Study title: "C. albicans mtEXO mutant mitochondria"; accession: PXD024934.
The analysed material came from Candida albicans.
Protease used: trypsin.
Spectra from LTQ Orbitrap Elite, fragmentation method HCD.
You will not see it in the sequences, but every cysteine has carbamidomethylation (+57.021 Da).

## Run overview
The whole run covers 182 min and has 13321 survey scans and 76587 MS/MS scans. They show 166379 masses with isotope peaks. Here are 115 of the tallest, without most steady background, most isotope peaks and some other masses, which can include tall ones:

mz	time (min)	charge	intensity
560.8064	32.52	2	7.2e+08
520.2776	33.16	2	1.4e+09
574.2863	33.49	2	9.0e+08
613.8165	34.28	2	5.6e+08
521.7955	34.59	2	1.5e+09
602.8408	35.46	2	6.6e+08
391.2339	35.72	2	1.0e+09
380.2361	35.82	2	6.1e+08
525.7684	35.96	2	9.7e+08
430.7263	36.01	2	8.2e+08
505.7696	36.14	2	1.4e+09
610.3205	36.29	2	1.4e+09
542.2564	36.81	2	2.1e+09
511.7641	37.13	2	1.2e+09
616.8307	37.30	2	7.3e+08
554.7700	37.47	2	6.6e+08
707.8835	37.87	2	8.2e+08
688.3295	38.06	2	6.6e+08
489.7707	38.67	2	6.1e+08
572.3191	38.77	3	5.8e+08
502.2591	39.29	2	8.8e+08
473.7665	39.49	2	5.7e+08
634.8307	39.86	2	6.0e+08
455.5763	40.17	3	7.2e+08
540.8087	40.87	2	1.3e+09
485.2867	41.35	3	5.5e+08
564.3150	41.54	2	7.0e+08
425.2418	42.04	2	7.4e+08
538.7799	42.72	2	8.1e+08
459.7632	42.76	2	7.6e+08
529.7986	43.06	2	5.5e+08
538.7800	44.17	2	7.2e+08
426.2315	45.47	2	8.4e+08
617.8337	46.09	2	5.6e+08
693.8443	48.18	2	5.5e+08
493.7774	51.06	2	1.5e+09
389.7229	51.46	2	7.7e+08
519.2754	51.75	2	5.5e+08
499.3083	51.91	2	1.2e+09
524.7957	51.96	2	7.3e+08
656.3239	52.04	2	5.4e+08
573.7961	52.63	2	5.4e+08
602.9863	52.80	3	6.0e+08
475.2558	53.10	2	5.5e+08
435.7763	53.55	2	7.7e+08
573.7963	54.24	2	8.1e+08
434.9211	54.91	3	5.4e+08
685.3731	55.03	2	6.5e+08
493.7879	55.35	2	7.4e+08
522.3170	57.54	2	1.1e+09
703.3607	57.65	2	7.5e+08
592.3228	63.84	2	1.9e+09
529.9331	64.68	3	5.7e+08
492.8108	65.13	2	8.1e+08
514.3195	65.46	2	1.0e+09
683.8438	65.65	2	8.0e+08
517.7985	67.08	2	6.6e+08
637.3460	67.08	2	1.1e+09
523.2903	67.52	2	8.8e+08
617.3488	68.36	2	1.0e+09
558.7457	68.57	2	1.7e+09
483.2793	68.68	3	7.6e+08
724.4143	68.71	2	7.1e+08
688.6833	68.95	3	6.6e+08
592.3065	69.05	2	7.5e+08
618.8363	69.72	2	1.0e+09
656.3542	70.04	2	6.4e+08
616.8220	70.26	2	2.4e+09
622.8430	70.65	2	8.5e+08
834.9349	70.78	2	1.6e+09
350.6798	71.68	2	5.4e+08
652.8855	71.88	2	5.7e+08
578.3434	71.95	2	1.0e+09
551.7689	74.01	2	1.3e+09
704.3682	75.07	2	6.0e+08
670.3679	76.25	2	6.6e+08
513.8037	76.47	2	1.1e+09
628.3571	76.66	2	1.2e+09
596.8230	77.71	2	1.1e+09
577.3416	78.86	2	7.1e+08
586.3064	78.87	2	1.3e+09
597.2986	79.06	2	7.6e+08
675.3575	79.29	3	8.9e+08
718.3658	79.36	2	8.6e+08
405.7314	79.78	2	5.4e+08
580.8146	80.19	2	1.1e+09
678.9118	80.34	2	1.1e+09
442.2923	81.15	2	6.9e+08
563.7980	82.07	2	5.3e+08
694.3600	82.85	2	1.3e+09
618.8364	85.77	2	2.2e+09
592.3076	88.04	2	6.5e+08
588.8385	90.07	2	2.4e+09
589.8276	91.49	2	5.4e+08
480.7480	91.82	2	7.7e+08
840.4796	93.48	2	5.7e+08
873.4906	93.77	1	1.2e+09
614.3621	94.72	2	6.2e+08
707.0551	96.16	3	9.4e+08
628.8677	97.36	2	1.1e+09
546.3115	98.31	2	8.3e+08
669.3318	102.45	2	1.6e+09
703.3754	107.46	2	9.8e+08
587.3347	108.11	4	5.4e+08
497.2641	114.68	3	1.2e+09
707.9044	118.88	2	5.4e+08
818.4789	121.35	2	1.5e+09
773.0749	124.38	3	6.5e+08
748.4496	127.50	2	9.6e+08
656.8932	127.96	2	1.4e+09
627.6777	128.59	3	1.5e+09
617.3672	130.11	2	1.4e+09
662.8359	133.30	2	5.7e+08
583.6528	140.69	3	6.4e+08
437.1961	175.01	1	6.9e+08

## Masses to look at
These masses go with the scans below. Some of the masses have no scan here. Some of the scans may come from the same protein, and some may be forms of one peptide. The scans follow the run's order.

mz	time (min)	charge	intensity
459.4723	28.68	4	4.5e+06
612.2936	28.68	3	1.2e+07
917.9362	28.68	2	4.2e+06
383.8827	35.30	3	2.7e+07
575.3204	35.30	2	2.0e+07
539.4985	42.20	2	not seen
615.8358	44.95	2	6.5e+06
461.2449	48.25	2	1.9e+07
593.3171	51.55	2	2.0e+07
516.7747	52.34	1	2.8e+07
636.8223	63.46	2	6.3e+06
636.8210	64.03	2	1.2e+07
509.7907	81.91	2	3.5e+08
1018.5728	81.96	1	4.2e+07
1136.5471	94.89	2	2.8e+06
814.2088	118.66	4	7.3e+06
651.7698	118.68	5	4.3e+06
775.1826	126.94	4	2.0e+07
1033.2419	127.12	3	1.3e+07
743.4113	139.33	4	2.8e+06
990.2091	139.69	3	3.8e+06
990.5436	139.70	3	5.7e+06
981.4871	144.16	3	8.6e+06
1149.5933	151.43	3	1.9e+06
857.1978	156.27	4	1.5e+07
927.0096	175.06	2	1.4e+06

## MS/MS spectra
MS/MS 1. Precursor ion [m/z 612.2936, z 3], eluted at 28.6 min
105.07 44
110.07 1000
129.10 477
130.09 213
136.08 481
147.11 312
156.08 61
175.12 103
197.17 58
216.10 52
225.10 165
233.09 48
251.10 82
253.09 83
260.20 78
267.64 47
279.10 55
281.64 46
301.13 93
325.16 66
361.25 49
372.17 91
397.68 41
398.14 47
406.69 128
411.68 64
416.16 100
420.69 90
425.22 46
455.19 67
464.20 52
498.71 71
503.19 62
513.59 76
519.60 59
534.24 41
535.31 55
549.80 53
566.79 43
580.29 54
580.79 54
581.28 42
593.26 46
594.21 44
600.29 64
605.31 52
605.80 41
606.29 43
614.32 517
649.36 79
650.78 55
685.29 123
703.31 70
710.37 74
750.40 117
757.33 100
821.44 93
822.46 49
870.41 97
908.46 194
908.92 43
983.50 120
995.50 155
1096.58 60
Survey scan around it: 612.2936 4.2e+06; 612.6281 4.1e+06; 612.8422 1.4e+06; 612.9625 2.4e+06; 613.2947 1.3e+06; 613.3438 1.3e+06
Best hit: YDHSLSHSSATNSSTIK (confident)
Matched peaks: 110.07 is imm(H), 129.10 is y1-H2O, 130.09 is y1-NH3, 136.08 is imm(Y), 147.11 is y1, 216.10 is int(TN), 225.10 is int(HS), 251.10 is a2, 253.09 is int(DH), 260.20 is y2, 279.10 is b2, 361.25 is y3, 411.68 is b7-H2O^2+, 416.16 is b3, 420.69 is b7^2+, 455.19 is b8-H2O^2+, 464.20 is b8^2+, 498.71 is b9-H2O^2+, 503.19 is b4, 519.60 is y15^3+, 534.24 is b10-H2O^2+, 535.31 is y5, 566.79 is y11^2+, 606.29 is prec-H2O^3+, 649.36 is y6, 650.78 is b12^2+, 685.29 is b6-H2O, 703.31 is b6, 710.37 is y14^2+, 750.40 is y7, 821.44 is y8, 995.50 is y10
Further peaks fit a co-eluting peptide: KLLINSEHDR (2+), giving 175.12 is y1, 757.33 is y6, 870.41 is y7, 983.50 is y8, 1096.58 is y9

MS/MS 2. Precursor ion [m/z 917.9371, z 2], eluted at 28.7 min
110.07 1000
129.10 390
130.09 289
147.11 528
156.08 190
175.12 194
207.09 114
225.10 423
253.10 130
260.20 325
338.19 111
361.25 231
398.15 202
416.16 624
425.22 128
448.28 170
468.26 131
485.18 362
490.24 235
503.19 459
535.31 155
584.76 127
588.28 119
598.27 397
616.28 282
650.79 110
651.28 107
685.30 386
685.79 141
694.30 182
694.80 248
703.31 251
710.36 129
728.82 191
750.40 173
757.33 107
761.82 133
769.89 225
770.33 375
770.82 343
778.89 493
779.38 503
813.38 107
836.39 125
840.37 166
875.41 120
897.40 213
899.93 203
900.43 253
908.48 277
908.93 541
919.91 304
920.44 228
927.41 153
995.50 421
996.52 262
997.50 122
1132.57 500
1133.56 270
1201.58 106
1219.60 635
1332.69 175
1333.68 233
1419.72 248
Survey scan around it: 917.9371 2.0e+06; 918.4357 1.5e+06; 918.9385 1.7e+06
Same neutral mass as scan 1, in a different charge state and at about the same time. Recurring here: scan 1's b12^2+, y1, y2, y3, y5, y7, y10 and y14^2+.
Best hit: YDHSLSHSSATNSSTIK (confident)
Matched peaks: 110.07 is imm(H), 129.10 is y1-H2O, 130.09 is y1-NH3, 147.11 is y1, 207.09 is int(HS-H2O), 225.10 is int(HS), 253.10 is int(DH), 260.20 is y2, 338.19 is int(HSL), 361.25 is y3, 398.15 is b3-H2O, 416.16 is b3, 425.22 is int(HSLS), 448.28 is y4, 485.18 is b4-H2O, 503.19 is b4, 535.31 is y5, 584.76 is b11-H2O^2+, 588.28 is a5, 598.27 is b5-H2O, 616.28 is b5, 650.79 is b12^2+, 685.30 is b6-H2O, 685.79 is b13-NH3^2+, 694.30 is b13^2+, 694.80 is b13^2+ M+1, 703.31 is b6, 710.36 is y14^2+, 728.82 is b14-H2O^2+, 750.40 is y7, 769.89 is y15-H2O^2+, 778.89 is y15^2+, 836.39 is y16^2+, 840.37 is b7, 908.48 is y9, 908.93 is prec-H2O^2+, 927.41 is b8, 995.50 is y10, 1132.57 is y11, 1201.58 is y12-H2O, 1219.60 is y12, 1332.69 is y13, 1333.68 is y13 M+1, 1419.72 is y14

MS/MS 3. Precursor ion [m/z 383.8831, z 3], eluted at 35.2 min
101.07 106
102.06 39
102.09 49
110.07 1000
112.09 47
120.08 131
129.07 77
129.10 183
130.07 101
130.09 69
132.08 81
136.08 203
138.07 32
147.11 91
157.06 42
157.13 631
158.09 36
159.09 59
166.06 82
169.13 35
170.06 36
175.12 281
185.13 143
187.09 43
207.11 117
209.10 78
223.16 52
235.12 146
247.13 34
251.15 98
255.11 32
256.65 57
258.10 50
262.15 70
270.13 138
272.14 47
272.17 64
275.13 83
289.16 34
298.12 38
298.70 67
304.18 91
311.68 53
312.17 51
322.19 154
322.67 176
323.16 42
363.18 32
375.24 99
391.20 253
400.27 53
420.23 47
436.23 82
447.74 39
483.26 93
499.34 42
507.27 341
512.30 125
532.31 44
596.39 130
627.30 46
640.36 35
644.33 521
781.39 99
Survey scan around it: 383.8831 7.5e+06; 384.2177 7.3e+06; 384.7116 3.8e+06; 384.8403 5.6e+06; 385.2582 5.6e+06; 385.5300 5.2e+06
Best hit: ALALHHAFNR (confident)
Matched peaks: 110.07 is imm(H), 112.09 is imm(R-NH3), 120.08 is imm(F), 157.13 is a2, 158.09 is y1-NH3, 175.12 is y1, 185.13 is b2, 209.10 is int(HA), 223.16 is int(LH-CO), 247.13 is int(HH-CO), 251.15 is int(LH), 272.14 is y2-NH3, 275.13 is int(HH), 289.16 is y2, 322.19 is b6^2+, 322.67 is y5^2+, 391.20 is y6^2+, 436.23 is y3, 447.74 is y7^2+, 483.26 is y8^2+, 507.27 is y4, 627.30 is y5-NH3, 644.33 is y5, 781.39 is y6

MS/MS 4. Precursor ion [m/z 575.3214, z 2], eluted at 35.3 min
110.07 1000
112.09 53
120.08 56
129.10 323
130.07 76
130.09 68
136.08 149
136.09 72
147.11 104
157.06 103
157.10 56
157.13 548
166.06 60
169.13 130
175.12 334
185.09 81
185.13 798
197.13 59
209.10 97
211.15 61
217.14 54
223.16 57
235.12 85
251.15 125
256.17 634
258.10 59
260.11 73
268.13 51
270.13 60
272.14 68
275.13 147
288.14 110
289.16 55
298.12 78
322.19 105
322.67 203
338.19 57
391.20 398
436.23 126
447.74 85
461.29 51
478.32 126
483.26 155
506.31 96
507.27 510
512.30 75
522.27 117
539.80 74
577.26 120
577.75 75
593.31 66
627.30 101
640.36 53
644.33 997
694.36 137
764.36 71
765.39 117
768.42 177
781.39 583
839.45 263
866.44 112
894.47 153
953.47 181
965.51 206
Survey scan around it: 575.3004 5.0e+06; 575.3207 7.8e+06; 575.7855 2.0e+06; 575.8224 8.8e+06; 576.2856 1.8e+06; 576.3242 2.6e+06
Same neutral mass as scan 3, at another charge and at about the same time. The peaks in common include scan 3's y3, y4, y5, y5^2+, y6, y6^2+, y7^2+ and y8^2+.
Best hit: ALALHHAFNR (confident)
Matched peaks: 110.07 is imm(H), 112.09 is imm(R-NH3), 120.08 is imm(F), 157.13 is a2, 175.12 is y1, 185.13 is b2, 209.10 is int(HA), 223.16 is int(LH-CO), 251.15 is int(LH), 256.17 is b3, 272.14 is y2-NH3, 275.13 is int(HH), 289.16 is y2, 322.19 is b6^2+, 322.67 is y5^2+, 391.20 is y6^2+, 436.23 is y3, 447.74 is y7^2+, 478.32 is a5, 483.26 is y8^2+, 506.31 is b5, 507.27 is y4, 539.80 is y9^2+, 627.30 is y5-NH3, 644.33 is y5, 764.36 is y6-NH3, 781.39 is y6, 894.47 is y7, 965.51 is y8
Further peaks fit a co-eluting peptide: VPSTATAPSYR (2+), giving 197.13 is b2, 522.27 is y4, 593.31 is y5, 694.36 is y6, 765.39 is y7, 866.44 is y8, 953.47 is y9

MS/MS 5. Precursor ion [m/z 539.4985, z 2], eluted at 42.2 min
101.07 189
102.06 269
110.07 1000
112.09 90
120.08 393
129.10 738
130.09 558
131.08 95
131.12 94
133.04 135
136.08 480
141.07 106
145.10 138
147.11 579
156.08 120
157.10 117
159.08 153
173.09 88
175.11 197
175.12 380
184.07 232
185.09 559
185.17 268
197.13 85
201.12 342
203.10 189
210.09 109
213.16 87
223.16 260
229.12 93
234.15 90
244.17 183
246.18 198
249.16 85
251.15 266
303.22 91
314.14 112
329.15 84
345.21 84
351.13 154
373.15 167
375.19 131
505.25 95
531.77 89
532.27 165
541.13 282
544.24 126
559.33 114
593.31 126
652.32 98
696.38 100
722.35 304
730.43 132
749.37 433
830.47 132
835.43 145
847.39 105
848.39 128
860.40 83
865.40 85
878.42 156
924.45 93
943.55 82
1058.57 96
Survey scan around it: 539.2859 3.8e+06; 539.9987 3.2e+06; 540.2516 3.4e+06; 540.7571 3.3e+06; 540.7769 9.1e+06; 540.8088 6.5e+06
Best hit: unknown

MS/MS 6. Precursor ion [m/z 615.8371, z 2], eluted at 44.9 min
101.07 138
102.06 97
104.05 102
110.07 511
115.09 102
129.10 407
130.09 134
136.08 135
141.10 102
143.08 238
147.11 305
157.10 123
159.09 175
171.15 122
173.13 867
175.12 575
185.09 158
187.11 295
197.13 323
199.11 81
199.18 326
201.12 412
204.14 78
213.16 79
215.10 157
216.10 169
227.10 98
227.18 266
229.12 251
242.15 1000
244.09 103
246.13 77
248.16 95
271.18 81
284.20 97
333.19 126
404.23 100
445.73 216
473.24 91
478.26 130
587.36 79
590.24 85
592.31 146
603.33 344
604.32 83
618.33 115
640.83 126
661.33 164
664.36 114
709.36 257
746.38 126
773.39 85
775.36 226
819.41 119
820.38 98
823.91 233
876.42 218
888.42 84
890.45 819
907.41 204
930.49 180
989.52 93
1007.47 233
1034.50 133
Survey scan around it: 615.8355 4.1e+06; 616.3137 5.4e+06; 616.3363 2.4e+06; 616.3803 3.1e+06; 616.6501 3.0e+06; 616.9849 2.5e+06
Best hit: AAVVPESVTETK (confident)
Matched peaks: 102.06 is imm(E), 115.09 is a2, 129.10 is y1-H2O, 130.09 is y1-NH3, 143.08 is b2, 147.11 is y1, 242.15 is b3, 248.16 is y2, 445.73 is y8^2+, 478.26 is y4, 664.36 is y6, 890.45 is y8, 989.52 is y9

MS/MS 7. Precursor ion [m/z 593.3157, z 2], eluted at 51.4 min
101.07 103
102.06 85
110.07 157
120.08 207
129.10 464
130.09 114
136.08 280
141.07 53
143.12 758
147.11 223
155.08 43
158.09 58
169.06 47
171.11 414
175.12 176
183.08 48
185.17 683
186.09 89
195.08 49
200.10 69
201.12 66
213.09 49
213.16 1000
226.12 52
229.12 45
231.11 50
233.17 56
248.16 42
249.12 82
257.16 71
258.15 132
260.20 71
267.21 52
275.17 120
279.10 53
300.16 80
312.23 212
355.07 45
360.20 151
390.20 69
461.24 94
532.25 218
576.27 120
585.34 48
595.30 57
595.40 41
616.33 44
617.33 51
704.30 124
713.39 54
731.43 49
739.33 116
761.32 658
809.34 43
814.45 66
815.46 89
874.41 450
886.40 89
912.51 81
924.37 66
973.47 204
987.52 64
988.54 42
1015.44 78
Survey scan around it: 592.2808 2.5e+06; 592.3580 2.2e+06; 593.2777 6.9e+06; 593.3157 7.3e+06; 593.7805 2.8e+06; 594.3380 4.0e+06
Best hit: VLVLGGDGDNAR (confident)
Matched peaks: 158.09 is y1-NH3, 175.12 is y1, 185.17 is a2, 186.09 is int(NA), 213.16 is b2, 312.23 is b3, 360.20 is y3, 532.25 is y5, 704.30 is y7, 761.32 is y8, 874.41 is y9, 973.47 is y10
Further peaks fit a co-eluting peptide: AVEFYDADQK (2+), giving 147.11 is y1, 171.11 is b2, 275.17 is y2, 300.16 is b3, 390.20 is y3, 461.24 is y4, 576.27 is y5, 739.33 is y6, 886.40 is y7, 1015.44 is y8

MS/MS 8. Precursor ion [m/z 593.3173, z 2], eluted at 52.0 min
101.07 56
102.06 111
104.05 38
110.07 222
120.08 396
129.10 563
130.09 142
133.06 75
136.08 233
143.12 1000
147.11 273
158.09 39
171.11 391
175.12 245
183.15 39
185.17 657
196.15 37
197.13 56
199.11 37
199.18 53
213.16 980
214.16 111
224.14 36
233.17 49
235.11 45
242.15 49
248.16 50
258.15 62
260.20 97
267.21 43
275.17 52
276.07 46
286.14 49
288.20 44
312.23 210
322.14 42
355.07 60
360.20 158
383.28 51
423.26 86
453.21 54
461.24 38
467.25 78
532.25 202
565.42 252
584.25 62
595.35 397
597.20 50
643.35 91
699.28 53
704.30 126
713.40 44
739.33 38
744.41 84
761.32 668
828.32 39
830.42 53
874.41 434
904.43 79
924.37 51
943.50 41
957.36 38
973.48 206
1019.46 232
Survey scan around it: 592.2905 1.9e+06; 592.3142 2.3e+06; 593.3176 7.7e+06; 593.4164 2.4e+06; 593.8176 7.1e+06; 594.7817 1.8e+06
Same precursor as scan 7. Shared peaks include scan 7's b3, y1, y3, y5, y7, y8, y9 and y10.
Best hit: VLVLGGDGDNAR (confident)
Matched peaks: 158.09 is y1-NH3, 175.12 is y1, 185.17 is a2, 213.16 is b2, 312.23 is b3, 360.20 is y3, 532.25 is y5, 704.30 is y7, 761.32 is y8, 874.41 is y9, 973.48 is y10

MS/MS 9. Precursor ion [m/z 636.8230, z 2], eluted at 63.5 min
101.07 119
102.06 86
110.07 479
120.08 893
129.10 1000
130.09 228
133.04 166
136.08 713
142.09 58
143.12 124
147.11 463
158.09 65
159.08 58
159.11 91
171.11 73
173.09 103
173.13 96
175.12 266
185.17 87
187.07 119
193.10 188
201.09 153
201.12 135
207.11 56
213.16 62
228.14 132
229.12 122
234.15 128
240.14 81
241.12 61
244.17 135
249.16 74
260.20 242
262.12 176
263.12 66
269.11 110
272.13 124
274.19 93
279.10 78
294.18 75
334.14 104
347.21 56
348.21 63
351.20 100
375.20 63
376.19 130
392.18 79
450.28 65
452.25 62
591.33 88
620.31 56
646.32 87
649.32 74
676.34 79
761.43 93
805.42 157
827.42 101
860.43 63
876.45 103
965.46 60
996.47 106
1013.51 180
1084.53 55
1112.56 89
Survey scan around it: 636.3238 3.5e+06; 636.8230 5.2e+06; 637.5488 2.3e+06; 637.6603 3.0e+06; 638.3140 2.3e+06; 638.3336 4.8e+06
Best hit: AEAAAVNPTDWK (tentative); alternatively FKPYSPFEEK selected as M+1 (doubtful)
Matched peaks for the leading candidate: 102.06 is imm(E), 129.10 is y1-H2O, 130.09 is y1-NH3, 147.11 is y1, 173.09 is a2, 201.09 is b2, 272.13 is b3, 646.32 is y5

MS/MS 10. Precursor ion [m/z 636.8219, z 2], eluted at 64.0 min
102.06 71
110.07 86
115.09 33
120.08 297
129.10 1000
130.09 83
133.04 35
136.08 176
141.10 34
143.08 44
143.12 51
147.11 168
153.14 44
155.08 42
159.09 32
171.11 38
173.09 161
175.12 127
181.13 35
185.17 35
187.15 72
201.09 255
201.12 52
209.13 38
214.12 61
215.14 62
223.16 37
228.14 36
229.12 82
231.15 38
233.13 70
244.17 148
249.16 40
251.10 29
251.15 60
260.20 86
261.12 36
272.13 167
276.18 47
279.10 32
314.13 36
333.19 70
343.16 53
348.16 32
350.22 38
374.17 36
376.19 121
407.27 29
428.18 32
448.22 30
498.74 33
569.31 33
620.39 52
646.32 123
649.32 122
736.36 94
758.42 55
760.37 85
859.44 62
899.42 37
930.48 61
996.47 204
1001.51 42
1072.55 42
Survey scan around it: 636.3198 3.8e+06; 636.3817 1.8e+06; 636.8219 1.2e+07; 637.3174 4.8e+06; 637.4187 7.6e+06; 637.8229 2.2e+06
Best hit: AEAAAVNPTDWK (fairly confident)
Matched peaks: 102.06 is imm(E), 129.10 is y1-H2O, 130.09 is y1-NH3, 147.11 is y1, 159.09 is imm(W), 173.09 is a2, 201.09 is b2, 214.12 is int(AAA), 272.13 is b3, 314.13 is int(PTD), 333.19 is y2, 343.16 is b4, 428.18 is int(NPTD), 448.22 is y3, 646.32 is y5, 760.37 is y6, 859.44 is y7, 930.48 is y8, 1001.51 is y9, 1072.55 is y10

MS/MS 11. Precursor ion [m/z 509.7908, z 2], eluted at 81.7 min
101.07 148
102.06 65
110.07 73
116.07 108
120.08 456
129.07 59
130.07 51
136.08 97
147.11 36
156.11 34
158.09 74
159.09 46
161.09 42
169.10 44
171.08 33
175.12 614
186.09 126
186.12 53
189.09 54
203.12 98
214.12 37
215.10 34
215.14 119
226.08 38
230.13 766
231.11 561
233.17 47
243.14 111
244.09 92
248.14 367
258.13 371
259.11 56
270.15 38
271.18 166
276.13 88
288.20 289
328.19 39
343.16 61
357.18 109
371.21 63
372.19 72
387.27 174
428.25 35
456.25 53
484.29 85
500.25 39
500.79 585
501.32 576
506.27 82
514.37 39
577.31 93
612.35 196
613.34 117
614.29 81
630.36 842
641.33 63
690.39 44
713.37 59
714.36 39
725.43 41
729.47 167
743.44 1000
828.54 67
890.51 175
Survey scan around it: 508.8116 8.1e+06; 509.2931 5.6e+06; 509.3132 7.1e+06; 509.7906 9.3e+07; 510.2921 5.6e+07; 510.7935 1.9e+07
Best hit: QFLENVIR (confident)
Matched peaks: 101.07 is a1, 102.06 is imm(E), 120.08 is imm(F), 158.09 is y1-NH3, 175.12 is y1, 186.12 is int(NV-CO), 214.12 is int(NV), 215.14 is int(LE-CO), 226.08 is int(EN-H2O), 243.14 is int(LE), 244.09 is int(EN), 248.14 is a2, 258.13 is b2-H2O, 271.18 is y2-NH3, 276.13 is b2, 288.20 is y2, 343.16 is int(ENV), 357.18 is int(LEN), 371.21 is b3-H2O, 372.19 is b3-NH3, 387.27 is y3, 456.25 is int(LENV), 484.29 is y4-NH3, 500.25 is b4-H2O, 500.79 is prec-H2O^2+, 501.32 is y4, 612.35 is y5-H2O, 613.34 is y5-NH3, 614.29 is b5-H2O, 630.36 is y5, 713.37 is b6-H2O, 725.43 is y6-H2O, 743.44 is y6, 890.51 is y7

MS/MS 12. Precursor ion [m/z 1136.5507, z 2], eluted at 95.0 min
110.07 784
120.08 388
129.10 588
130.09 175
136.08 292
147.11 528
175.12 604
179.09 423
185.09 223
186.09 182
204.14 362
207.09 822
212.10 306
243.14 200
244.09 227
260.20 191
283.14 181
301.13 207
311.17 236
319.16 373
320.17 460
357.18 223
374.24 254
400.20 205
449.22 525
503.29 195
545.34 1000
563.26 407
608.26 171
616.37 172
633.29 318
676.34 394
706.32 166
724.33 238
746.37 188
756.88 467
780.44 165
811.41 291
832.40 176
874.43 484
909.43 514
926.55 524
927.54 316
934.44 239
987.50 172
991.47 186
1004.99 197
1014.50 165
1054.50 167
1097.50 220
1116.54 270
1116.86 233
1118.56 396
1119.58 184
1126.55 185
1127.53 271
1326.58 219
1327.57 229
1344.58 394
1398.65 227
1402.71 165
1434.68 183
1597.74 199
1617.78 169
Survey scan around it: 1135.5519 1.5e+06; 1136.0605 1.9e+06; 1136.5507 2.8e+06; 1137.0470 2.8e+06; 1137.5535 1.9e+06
Best hit: ELGADHTLDYNDPN(deam)VIENLK selected as M+1 (leaning); alternatively ELGADHTLDYNDPNVIENLK selected as M+2 (doubtful)
Matched peaks for the leading candidate: 110.07 is imm(H), 129.10 is y1-H2O, 130.09 is y1-NH3, 136.08 is imm(Y), 147.11 is y1, 243.14 is b2, 244.09 is int(GAD), 260.20 is y2, 357.18 is int(IEN), 374.24 is y3, 503.29 is y4, 616.37 is y5, 706.32 is b7-H2O, 724.33 is b7, 934.44 is b9-H2O, 1097.50 is b10-H2O, 1127.53 is prec-NH3^2+, 1344.58 is b12, 1434.68 is y12

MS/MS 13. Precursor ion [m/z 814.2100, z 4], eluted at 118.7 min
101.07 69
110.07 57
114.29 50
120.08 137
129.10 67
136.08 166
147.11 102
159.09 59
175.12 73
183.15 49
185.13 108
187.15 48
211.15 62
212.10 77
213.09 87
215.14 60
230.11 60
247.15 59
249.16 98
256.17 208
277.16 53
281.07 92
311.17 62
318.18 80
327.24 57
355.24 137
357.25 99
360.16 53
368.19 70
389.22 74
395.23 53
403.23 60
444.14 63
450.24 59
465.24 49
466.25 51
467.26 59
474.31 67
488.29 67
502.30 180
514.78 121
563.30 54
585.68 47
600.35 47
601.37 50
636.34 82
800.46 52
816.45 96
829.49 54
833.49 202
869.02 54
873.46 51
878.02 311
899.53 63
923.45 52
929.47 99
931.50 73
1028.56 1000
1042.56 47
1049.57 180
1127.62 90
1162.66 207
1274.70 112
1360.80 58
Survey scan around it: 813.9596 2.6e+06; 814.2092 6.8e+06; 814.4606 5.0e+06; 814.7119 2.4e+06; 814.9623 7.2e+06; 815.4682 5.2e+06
Best hit: RKAEEVSEITQLNPPISPLQIVQSHTPLK selected as M+1 (fairly confident)
Matched peaks: 101.07 is imm(Q), 110.07 is imm(H), 129.10 is y1-H2O, 147.11 is y1, 355.24 is int(LQI), 357.25 is y3, 395.23 is int(PPIS), 465.24 is b8^2+, 563.30 is b10-H2O^2+, 585.68 is y16^3+, 636.34 is b11^2+, 829.49 is y15^2+, 869.02 is y16-H2O^2+, 878.02 is y16^2+, 929.47 is b8, 1042.56 is b9, 1360.80 is y12

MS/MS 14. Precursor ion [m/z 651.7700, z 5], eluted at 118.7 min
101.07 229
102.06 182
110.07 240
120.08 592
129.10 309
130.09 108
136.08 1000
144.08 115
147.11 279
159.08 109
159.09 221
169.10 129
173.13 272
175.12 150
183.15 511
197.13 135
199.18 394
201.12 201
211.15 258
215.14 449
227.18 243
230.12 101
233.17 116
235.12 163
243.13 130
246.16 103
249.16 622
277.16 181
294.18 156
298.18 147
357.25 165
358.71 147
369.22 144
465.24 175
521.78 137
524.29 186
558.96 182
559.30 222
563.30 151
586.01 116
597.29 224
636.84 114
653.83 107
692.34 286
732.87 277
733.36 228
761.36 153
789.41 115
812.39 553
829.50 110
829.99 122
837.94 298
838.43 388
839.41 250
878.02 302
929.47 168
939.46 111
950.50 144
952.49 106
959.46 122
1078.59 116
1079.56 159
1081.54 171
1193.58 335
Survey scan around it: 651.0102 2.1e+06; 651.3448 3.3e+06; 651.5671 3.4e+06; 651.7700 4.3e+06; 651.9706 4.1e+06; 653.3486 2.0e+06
Best hit: RKAEEVSEITQLNPPISPLQIVQSHTPLK selected as M+2 (leaning)
Matched peaks: 101.07 is imm(Q), 102.06 is imm(E), 110.07 is imm(H), 129.10 is y1-H2O, 130.09 is y1-NH3, 147.11 is y1, 298.18 is int(PIS), 357.25 is y3, 465.24 is b8^2+, 521.78 is b9^2+, 563.30 is b10-H2O^2+, 789.41 is b14-H2O^2+, 829.50 is y15^2+, 829.99 is y15^2+ M+1, 838.43 is b15-NH3^2+, 878.02 is y16^2+, 929.47 is b8

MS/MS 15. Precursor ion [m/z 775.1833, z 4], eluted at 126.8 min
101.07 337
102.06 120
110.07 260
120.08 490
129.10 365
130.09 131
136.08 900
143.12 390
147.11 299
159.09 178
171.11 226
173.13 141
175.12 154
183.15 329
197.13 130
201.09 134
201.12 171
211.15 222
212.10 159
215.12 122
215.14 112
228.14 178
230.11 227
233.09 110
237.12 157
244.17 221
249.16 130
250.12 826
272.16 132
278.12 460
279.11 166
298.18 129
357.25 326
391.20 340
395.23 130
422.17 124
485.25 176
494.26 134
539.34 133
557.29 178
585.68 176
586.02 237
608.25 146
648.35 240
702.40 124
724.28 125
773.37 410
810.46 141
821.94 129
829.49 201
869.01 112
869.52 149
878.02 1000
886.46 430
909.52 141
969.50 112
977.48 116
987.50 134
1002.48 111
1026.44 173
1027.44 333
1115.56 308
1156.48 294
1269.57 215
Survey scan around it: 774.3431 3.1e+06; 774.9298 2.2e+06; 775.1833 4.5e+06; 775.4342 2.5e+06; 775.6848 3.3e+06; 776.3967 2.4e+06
Best hit: KAEEVSEITQLNPPISPLQIVQSHTPLK selected as M+1 (fairly confident)
Matched peaks: 101.07 is imm(Q), 102.06 is imm(E), 110.07 is imm(H), 129.10 is y1-H2O, 130.09 is y1-NH3, 147.11 is y1, 228.14 is y6^3+, 298.18 is int(PIS), 357.25 is y3, 395.23 is int(PPIS), 485.25 is b9-H2O^2+, 494.26 is b9^2+, 557.29 is b5, 585.68 is y16^3+, 586.02 is y16^3+ M+1, 773.37 is b7, 810.46 is y7, 829.49 is y15^2+, 869.01 is y16-H2O^2+, 869.52 is y16-H2O^2+ M+1, 878.02 is y16^2+, 886.46 is b8, 909.52 is y8, 987.50 is b9, 1115.56 is b10

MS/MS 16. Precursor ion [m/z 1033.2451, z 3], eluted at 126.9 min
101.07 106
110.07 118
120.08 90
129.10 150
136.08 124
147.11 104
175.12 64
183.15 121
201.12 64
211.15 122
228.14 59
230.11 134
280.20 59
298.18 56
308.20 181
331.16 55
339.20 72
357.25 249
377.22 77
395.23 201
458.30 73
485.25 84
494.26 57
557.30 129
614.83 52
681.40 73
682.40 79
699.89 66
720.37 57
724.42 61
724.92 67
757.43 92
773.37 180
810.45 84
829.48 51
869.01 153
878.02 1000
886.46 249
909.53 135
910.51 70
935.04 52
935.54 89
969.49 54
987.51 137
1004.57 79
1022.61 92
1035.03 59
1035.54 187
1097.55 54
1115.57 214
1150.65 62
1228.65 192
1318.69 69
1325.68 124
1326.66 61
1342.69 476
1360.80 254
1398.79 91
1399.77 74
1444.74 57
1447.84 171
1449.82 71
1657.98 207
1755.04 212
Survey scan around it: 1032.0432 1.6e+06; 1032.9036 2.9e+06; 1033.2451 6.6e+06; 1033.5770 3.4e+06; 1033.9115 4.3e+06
Best hit: KAEEVSEITQLNPPISPLQIVQSHTPLK selected as M+1 (confident)
Matched peaks: 101.07 is imm(Q), 110.07 is imm(H), 129.10 is y1-H2O, 147.11 is y1, 183.15 is int(PI-CO), 201.12 is int(IS), 211.15 is int(PI), 228.14 is int(LN), 230.11 is int(TQ), 298.18 is int(PIS), 308.20 is int(PPI), 339.20 is int(PLQ), 357.25 is y3, 395.23 is int(PPIS), 458.30 is y4, 485.25 is b9-H2O^2+, 494.26 is b9^2+, 557.30 is b5, 614.83 is b11^2+, 682.40 is y6, 720.37 is b13^2+, 724.42 is y13^2+, 724.92 is y13^2+ M+1, 773.37 is b7, 810.45 is y7, 829.48 is y15^2+, 869.01 is y16-H2O^2+, 878.02 is y16^2+, 886.46 is b8, 909.53 is y8, 935.04 is y17^2+, 935.54 is y17^2+ M+1, 969.49 is b9-H2O, 987.51 is b9, 1022.61 is y9, 1097.55 is b10-H2O, 1115.57 is b10, 1150.65 is y10, 1228.65 is b11, 1325.68 is b12-NH3, 1342.69 is b12, 1360.80 is y12, 1447.84 is y13, 1657.98 is y15, 1755.04 is y16

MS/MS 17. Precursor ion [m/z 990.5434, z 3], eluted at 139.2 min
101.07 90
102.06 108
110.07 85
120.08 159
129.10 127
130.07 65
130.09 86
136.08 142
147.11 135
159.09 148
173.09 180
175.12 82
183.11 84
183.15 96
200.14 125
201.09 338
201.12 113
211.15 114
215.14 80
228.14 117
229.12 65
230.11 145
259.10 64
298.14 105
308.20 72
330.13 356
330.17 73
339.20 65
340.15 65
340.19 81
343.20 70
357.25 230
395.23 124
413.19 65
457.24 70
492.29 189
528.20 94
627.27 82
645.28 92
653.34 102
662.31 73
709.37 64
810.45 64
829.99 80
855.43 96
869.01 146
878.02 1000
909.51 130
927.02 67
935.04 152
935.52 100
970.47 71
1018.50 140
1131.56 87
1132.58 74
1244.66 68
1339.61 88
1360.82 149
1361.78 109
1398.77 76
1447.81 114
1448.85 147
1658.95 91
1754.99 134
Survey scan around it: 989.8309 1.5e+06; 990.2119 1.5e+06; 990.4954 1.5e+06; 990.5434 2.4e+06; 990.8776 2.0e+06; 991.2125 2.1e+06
Best hit: AEEVSEITQLNPPISPLQIVQSHTPLK selected as M+1 (fairly confident)
Matched peaks: 101.07 is imm(Q), 102.06 is imm(E), 110.07 is imm(H), 129.10 is y1-H2O, 130.09 is y1-NH3, 147.11 is y1, 173.09 is a2, 183.11 is int(IS-H2O), 183.15 is int(PI-CO), 200.14 is int(LN-CO), 201.09 is b2, 201.12 is int(IS), 211.15 is int(PI), 215.14 is int(IT), 228.14 is int(LN), 229.12 is int(EV), 230.11 is int(TQ), 259.10 is int(EE), 308.20 is int(PPI), 330.13 is b3, 330.17 is int(SEI), 339.20 is int(PLQ), 343.20 is int(ITQ), 357.25 is y3, 395.23 is int(PPIS), 492.29 is int(PPISP), 627.27 is b6-H2O, 645.28 is b6, 810.45 is y7, 869.01 is y16-H2O^2+, 878.02 is y16^2+, 935.04 is y17^2+

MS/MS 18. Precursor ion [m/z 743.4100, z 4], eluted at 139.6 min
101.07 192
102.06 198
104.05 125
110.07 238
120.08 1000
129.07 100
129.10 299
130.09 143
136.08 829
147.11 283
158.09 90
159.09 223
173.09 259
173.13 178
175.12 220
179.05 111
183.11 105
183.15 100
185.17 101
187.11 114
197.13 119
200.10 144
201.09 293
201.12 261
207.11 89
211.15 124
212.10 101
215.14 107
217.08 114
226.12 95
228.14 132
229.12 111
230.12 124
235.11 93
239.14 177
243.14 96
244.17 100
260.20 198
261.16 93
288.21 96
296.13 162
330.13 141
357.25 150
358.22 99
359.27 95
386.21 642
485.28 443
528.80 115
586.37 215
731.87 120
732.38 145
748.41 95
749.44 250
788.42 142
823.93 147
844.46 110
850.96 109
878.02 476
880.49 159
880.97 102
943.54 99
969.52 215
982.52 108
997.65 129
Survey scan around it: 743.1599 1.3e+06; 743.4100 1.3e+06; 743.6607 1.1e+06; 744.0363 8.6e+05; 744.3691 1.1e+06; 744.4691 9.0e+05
Best hit: AEEVSEITQLNPPISPLQIVQSHTPLK selected as M+2 (fairly confident)
Matched peaks: 101.07 is imm(Q), 102.06 is imm(E), 110.07 is imm(H), 129.10 is y1-H2O, 130.09 is y1-NH3, 147.11 is y1, 173.09 is a2, 201.09 is b2, 228.14 is y6^3+, 260.20 is y2, 330.13 is b3, 357.25 is y3, 878.02 is y16^2+

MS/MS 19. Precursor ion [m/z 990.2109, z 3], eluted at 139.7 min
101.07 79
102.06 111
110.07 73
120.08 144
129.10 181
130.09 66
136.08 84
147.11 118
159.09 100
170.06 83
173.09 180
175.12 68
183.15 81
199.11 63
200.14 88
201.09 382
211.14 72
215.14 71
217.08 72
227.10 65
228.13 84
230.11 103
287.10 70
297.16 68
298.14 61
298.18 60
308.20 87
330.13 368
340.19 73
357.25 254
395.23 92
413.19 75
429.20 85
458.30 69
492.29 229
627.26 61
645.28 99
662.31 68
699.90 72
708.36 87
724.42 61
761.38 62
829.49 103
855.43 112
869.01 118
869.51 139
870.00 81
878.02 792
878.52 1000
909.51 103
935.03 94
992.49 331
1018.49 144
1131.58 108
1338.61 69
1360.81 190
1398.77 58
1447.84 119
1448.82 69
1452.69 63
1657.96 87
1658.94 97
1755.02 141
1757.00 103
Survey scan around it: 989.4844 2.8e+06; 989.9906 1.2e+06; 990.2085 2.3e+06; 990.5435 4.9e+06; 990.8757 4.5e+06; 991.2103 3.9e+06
Best hit: AEEVSEITQLNPPISPLQIVQSHTPLK (confident)
Matched peaks: 101.07 is imm(Q), 102.06 is imm(E), 110.07 is imm(H), 129.10 is y1-H2O, 130.09 is y1-NH3, 147.11 is y1, 173.09 is a2, 183.15 is int(PI-CO), 199.11 is int(TP), 200.14 is int(LN-CO), 201.09 is b2, 211.14 is int(PI), 215.14 is int(IT), 217.08 is int(SE), 228.13 is int(LN), 230.11 is int(TQ), 298.18 is int(PIS), 308.20 is int(PPI), 330.13 is b3, 357.25 is y3, 395.23 is int(PPIS), 429.20 is b4, 458.30 is y4, 492.29 is int(PPISP), 627.26 is b6-H2O, 645.28 is b6, 724.42 is y13^2+, 829.49 is y15^2+, 869.01 is y16-H2O^2+, 869.51 is y16-NH3^2+, 878.02 is y16^2+, 878.52 is y16^2+ M+1, 909.51 is y8, 935.03 is y17^2+, 1360.81 is y12, 1447.84 is y13, 1657.96 is y15, 1755.02 is y16

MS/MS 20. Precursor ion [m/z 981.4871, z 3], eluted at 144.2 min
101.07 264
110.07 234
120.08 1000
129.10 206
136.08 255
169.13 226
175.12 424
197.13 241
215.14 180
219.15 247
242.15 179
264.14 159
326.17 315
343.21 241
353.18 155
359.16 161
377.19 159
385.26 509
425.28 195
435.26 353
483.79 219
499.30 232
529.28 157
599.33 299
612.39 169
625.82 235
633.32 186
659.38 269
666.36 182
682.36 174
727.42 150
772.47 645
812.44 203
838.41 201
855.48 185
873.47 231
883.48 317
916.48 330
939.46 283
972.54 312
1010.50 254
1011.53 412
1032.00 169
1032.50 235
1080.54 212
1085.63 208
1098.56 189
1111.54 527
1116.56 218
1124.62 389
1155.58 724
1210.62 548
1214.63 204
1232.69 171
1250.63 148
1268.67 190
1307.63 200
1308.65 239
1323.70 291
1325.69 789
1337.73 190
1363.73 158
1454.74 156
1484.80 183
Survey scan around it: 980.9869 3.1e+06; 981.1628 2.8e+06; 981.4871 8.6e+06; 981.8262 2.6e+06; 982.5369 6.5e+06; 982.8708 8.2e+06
Best hit: QYGFQ(deam)DIIMPIDIVYNNPSVSPHHR selected as M+1 (doubtful); alternatively Q(deam)YGFQDIIMPIDIVYNNPSVSPHHR selected as M+1 (doubtful); alternatively QYGFQDIIMPIDIVYNNPSVSPHHR selected as M+2 (doubtful)
Matched peaks for the leading candidate: 101.07 is a1, 110.07 is imm(H), 120.08 is imm(F), 136.08 is imm(Y), 175.12 is y1, 264.14 is a2, 633.32 is y5, 916.48 is y8, 1214.63 is y21-H2O^2+, 1307.63 is b11, 1308.65 is b11 M+1

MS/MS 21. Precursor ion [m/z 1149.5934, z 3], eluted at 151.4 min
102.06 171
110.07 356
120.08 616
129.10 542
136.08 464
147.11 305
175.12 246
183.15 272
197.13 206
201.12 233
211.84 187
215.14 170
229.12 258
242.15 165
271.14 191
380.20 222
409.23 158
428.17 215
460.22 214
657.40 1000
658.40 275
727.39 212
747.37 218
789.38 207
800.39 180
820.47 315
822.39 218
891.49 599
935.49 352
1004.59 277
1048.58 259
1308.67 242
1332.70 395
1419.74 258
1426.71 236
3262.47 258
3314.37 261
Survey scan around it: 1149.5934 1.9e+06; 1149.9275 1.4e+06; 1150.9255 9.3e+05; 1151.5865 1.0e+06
Best hit: KGDTVSSFIIGNISPDSGAFGEYVIAYPQATIK selected as M+1 (fairly confident)
Matched peaks: 102.06 is imm(E), 120.08 is imm(F), 129.10 is y1-H2O, 136.08 is imm(Y), 147.11 is y1, 201.12 is int(TV), 460.22 is int(AYPQ), 657.40 is y6, 820.47 is y7, 822.39 is b8, 891.49 is y8, 935.49 is b9, 1004.59 is y9, 1048.58 is b10, 1332.70 is b13, 1419.74 is b14

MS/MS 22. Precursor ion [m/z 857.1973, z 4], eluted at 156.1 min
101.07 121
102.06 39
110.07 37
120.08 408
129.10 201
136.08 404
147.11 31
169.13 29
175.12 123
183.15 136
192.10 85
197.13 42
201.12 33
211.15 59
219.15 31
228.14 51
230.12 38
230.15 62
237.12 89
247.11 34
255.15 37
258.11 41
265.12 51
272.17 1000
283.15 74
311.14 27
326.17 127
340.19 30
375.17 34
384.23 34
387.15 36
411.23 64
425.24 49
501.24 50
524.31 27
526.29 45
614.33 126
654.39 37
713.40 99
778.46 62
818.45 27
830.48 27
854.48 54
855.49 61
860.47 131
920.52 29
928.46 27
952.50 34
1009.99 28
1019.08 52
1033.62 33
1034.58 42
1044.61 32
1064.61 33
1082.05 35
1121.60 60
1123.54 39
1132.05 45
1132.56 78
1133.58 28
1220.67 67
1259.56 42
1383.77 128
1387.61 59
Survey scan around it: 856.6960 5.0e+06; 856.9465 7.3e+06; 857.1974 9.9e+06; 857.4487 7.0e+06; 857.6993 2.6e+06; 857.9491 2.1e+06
Best hit: YTQEEFDKFAQPIDVTKPIEAIFVLNDPR selected as M+2 (fairly confident)
Matched peaks: 101.07 is imm(Q), 102.06 is imm(E), 120.08 is imm(F), 136.08 is imm(Y), 175.12 is y1, 183.15 is int(PI-CO), 201.12 is int(VT), 211.15 is int(PI), 228.14 is int(LN), 230.12 is int(TQ), 230.15 is int(TK), 237.12 is a2, 247.11 is b2-H2O, 255.15 is y2-NH3, 258.11 is int(QE), 265.12 is b2, 272.17 is y2, 326.17 is int(PID), 340.19 is int(PIE), 375.17 is b3-H2O, 387.15 is int(QEE), 411.23 is int(PIEA), 425.24 is int(PIDV), 501.24 is y4, 524.31 is int(PIEAI), 526.29 is int(PIDVT), 614.33 is y5, 654.39 is int(PIDVTK), 713.40 is y6, 860.47 is y7, 1019.08 is y18^2+, 1259.56 is b10, 1383.77 is y12, 1387.61 is b11

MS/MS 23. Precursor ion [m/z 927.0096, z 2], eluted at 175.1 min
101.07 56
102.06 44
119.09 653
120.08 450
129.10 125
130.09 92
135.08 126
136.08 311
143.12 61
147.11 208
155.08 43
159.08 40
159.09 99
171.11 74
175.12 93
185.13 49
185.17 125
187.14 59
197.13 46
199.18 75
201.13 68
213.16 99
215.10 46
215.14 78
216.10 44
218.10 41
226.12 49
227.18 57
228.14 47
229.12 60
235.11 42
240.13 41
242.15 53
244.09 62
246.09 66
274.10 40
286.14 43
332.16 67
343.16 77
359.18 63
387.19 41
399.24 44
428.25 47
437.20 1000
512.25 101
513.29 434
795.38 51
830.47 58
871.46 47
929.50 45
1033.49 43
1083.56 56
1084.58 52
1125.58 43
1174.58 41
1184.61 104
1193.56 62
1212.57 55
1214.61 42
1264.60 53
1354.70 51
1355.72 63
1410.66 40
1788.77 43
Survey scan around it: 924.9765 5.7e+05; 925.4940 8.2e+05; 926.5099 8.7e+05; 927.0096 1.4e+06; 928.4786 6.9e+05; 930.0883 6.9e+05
Best hit: no reliable match

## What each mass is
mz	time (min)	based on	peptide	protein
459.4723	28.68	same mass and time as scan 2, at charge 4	YDHSLSHSSATNSSTIK	IFR2
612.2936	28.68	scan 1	YDHSLSHSSATNSSTIK	IFR2
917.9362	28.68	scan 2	YDHSLSHSSATNSSTIK	IFR2
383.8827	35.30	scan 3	ALALHHAFNR	Phosphatidyl synthase (A0A1D8PDH0)
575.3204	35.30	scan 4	ALALHHAFNR	Phosphatidyl synthase (A0A1D8PDH0)
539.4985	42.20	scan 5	no label	-
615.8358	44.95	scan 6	AAVVPESVTETK	IFR2
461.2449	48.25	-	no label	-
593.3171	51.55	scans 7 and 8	VLVLGGDGDNAR	Phosphatidyl synthase (A0A1D8PDH0)
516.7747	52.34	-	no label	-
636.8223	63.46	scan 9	AEAAAVNPTDWK (uncertain)	IFR2, if the peptide is right
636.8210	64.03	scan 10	AEAAAVNPTDWK	IFR2
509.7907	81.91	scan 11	QFLENVIR	HHF1
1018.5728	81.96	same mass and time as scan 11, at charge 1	QFLENVIR	HHF1
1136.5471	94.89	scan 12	ELGADHTLDYNDPN(deam)VIENLK selected as M+1 (uncertain)	IFR2
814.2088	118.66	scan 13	RKAEEVSEITQLNPPISPLQIVQSHTPLK selected as M+1	Phosphatidyl synthase (A0A1D8PDH0)
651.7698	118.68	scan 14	RKAEEVSEITQLNPPISPLQIVQSHTPLK selected as M+2 (uncertain)	Phosphatidyl synthase (A0A1D8PDH0), if the peptide is right
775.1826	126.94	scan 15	KAEEVSEITQLNPPISPLQIVQSHTPLK selected as M+1	Phosphatidyl synthase (A0A1D8PDH0)
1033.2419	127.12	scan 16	KAEEVSEITQLNPPISPLQIVQSHTPLK selected as M+1	Phosphatidyl synthase (A0A1D8PDH0)
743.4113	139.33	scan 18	AEEVSEITQLNPPISPLQIVQSHTPLK selected as M+2	Phosphatidyl synthase (A0A1D8PDH0)
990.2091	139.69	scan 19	AEEVSEITQLNPPISPLQIVQSHTPLK	Phosphatidyl synthase (A0A1D8PDH0)
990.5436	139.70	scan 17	AEEVSEITQLNPPISPLQIVQSHTPLK selected as M+1	Phosphatidyl synthase (A0A1D8PDH0)
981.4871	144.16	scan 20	QYGFQ(deam)DIIMPIDIVYNNPSVSPHHR selected as M+1 (only a guess)	Phosphatidyl synthase (A0A1D8PDH0), if the peptide is right
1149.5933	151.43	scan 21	KGDTVSSFIIGNISPDSGAFGEYVIAYPQATIK selected as M+1	IFR2
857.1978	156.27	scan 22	YTQEEFDKFAQPIDVTKPIEAIFVLNDPR selected as M+2	Phosphatidyl synthase (A0A1D8PDH0)
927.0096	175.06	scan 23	no label	-

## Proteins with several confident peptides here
- Scans 1, 2, 6, 10, 12 and 21: 5 peptides of Ifr2p (IFR2, A0A1D8PSE7). These scans cover residues 3-14, 35-46, 79-128 and 202-221 of its 358 residues. Scan 9 may belong here too.
- Scans 3, 4, 7, 8, 13, 15, 16, 17, 18, 19 and 22: 6 peptides of Phosphatidyl synthase (CAALFM_C105160CA, A0A1D8PDH0). These scans cover residues 90-140 and 170-198 of its 398 residues. Scans 14 and 20 may belong here too.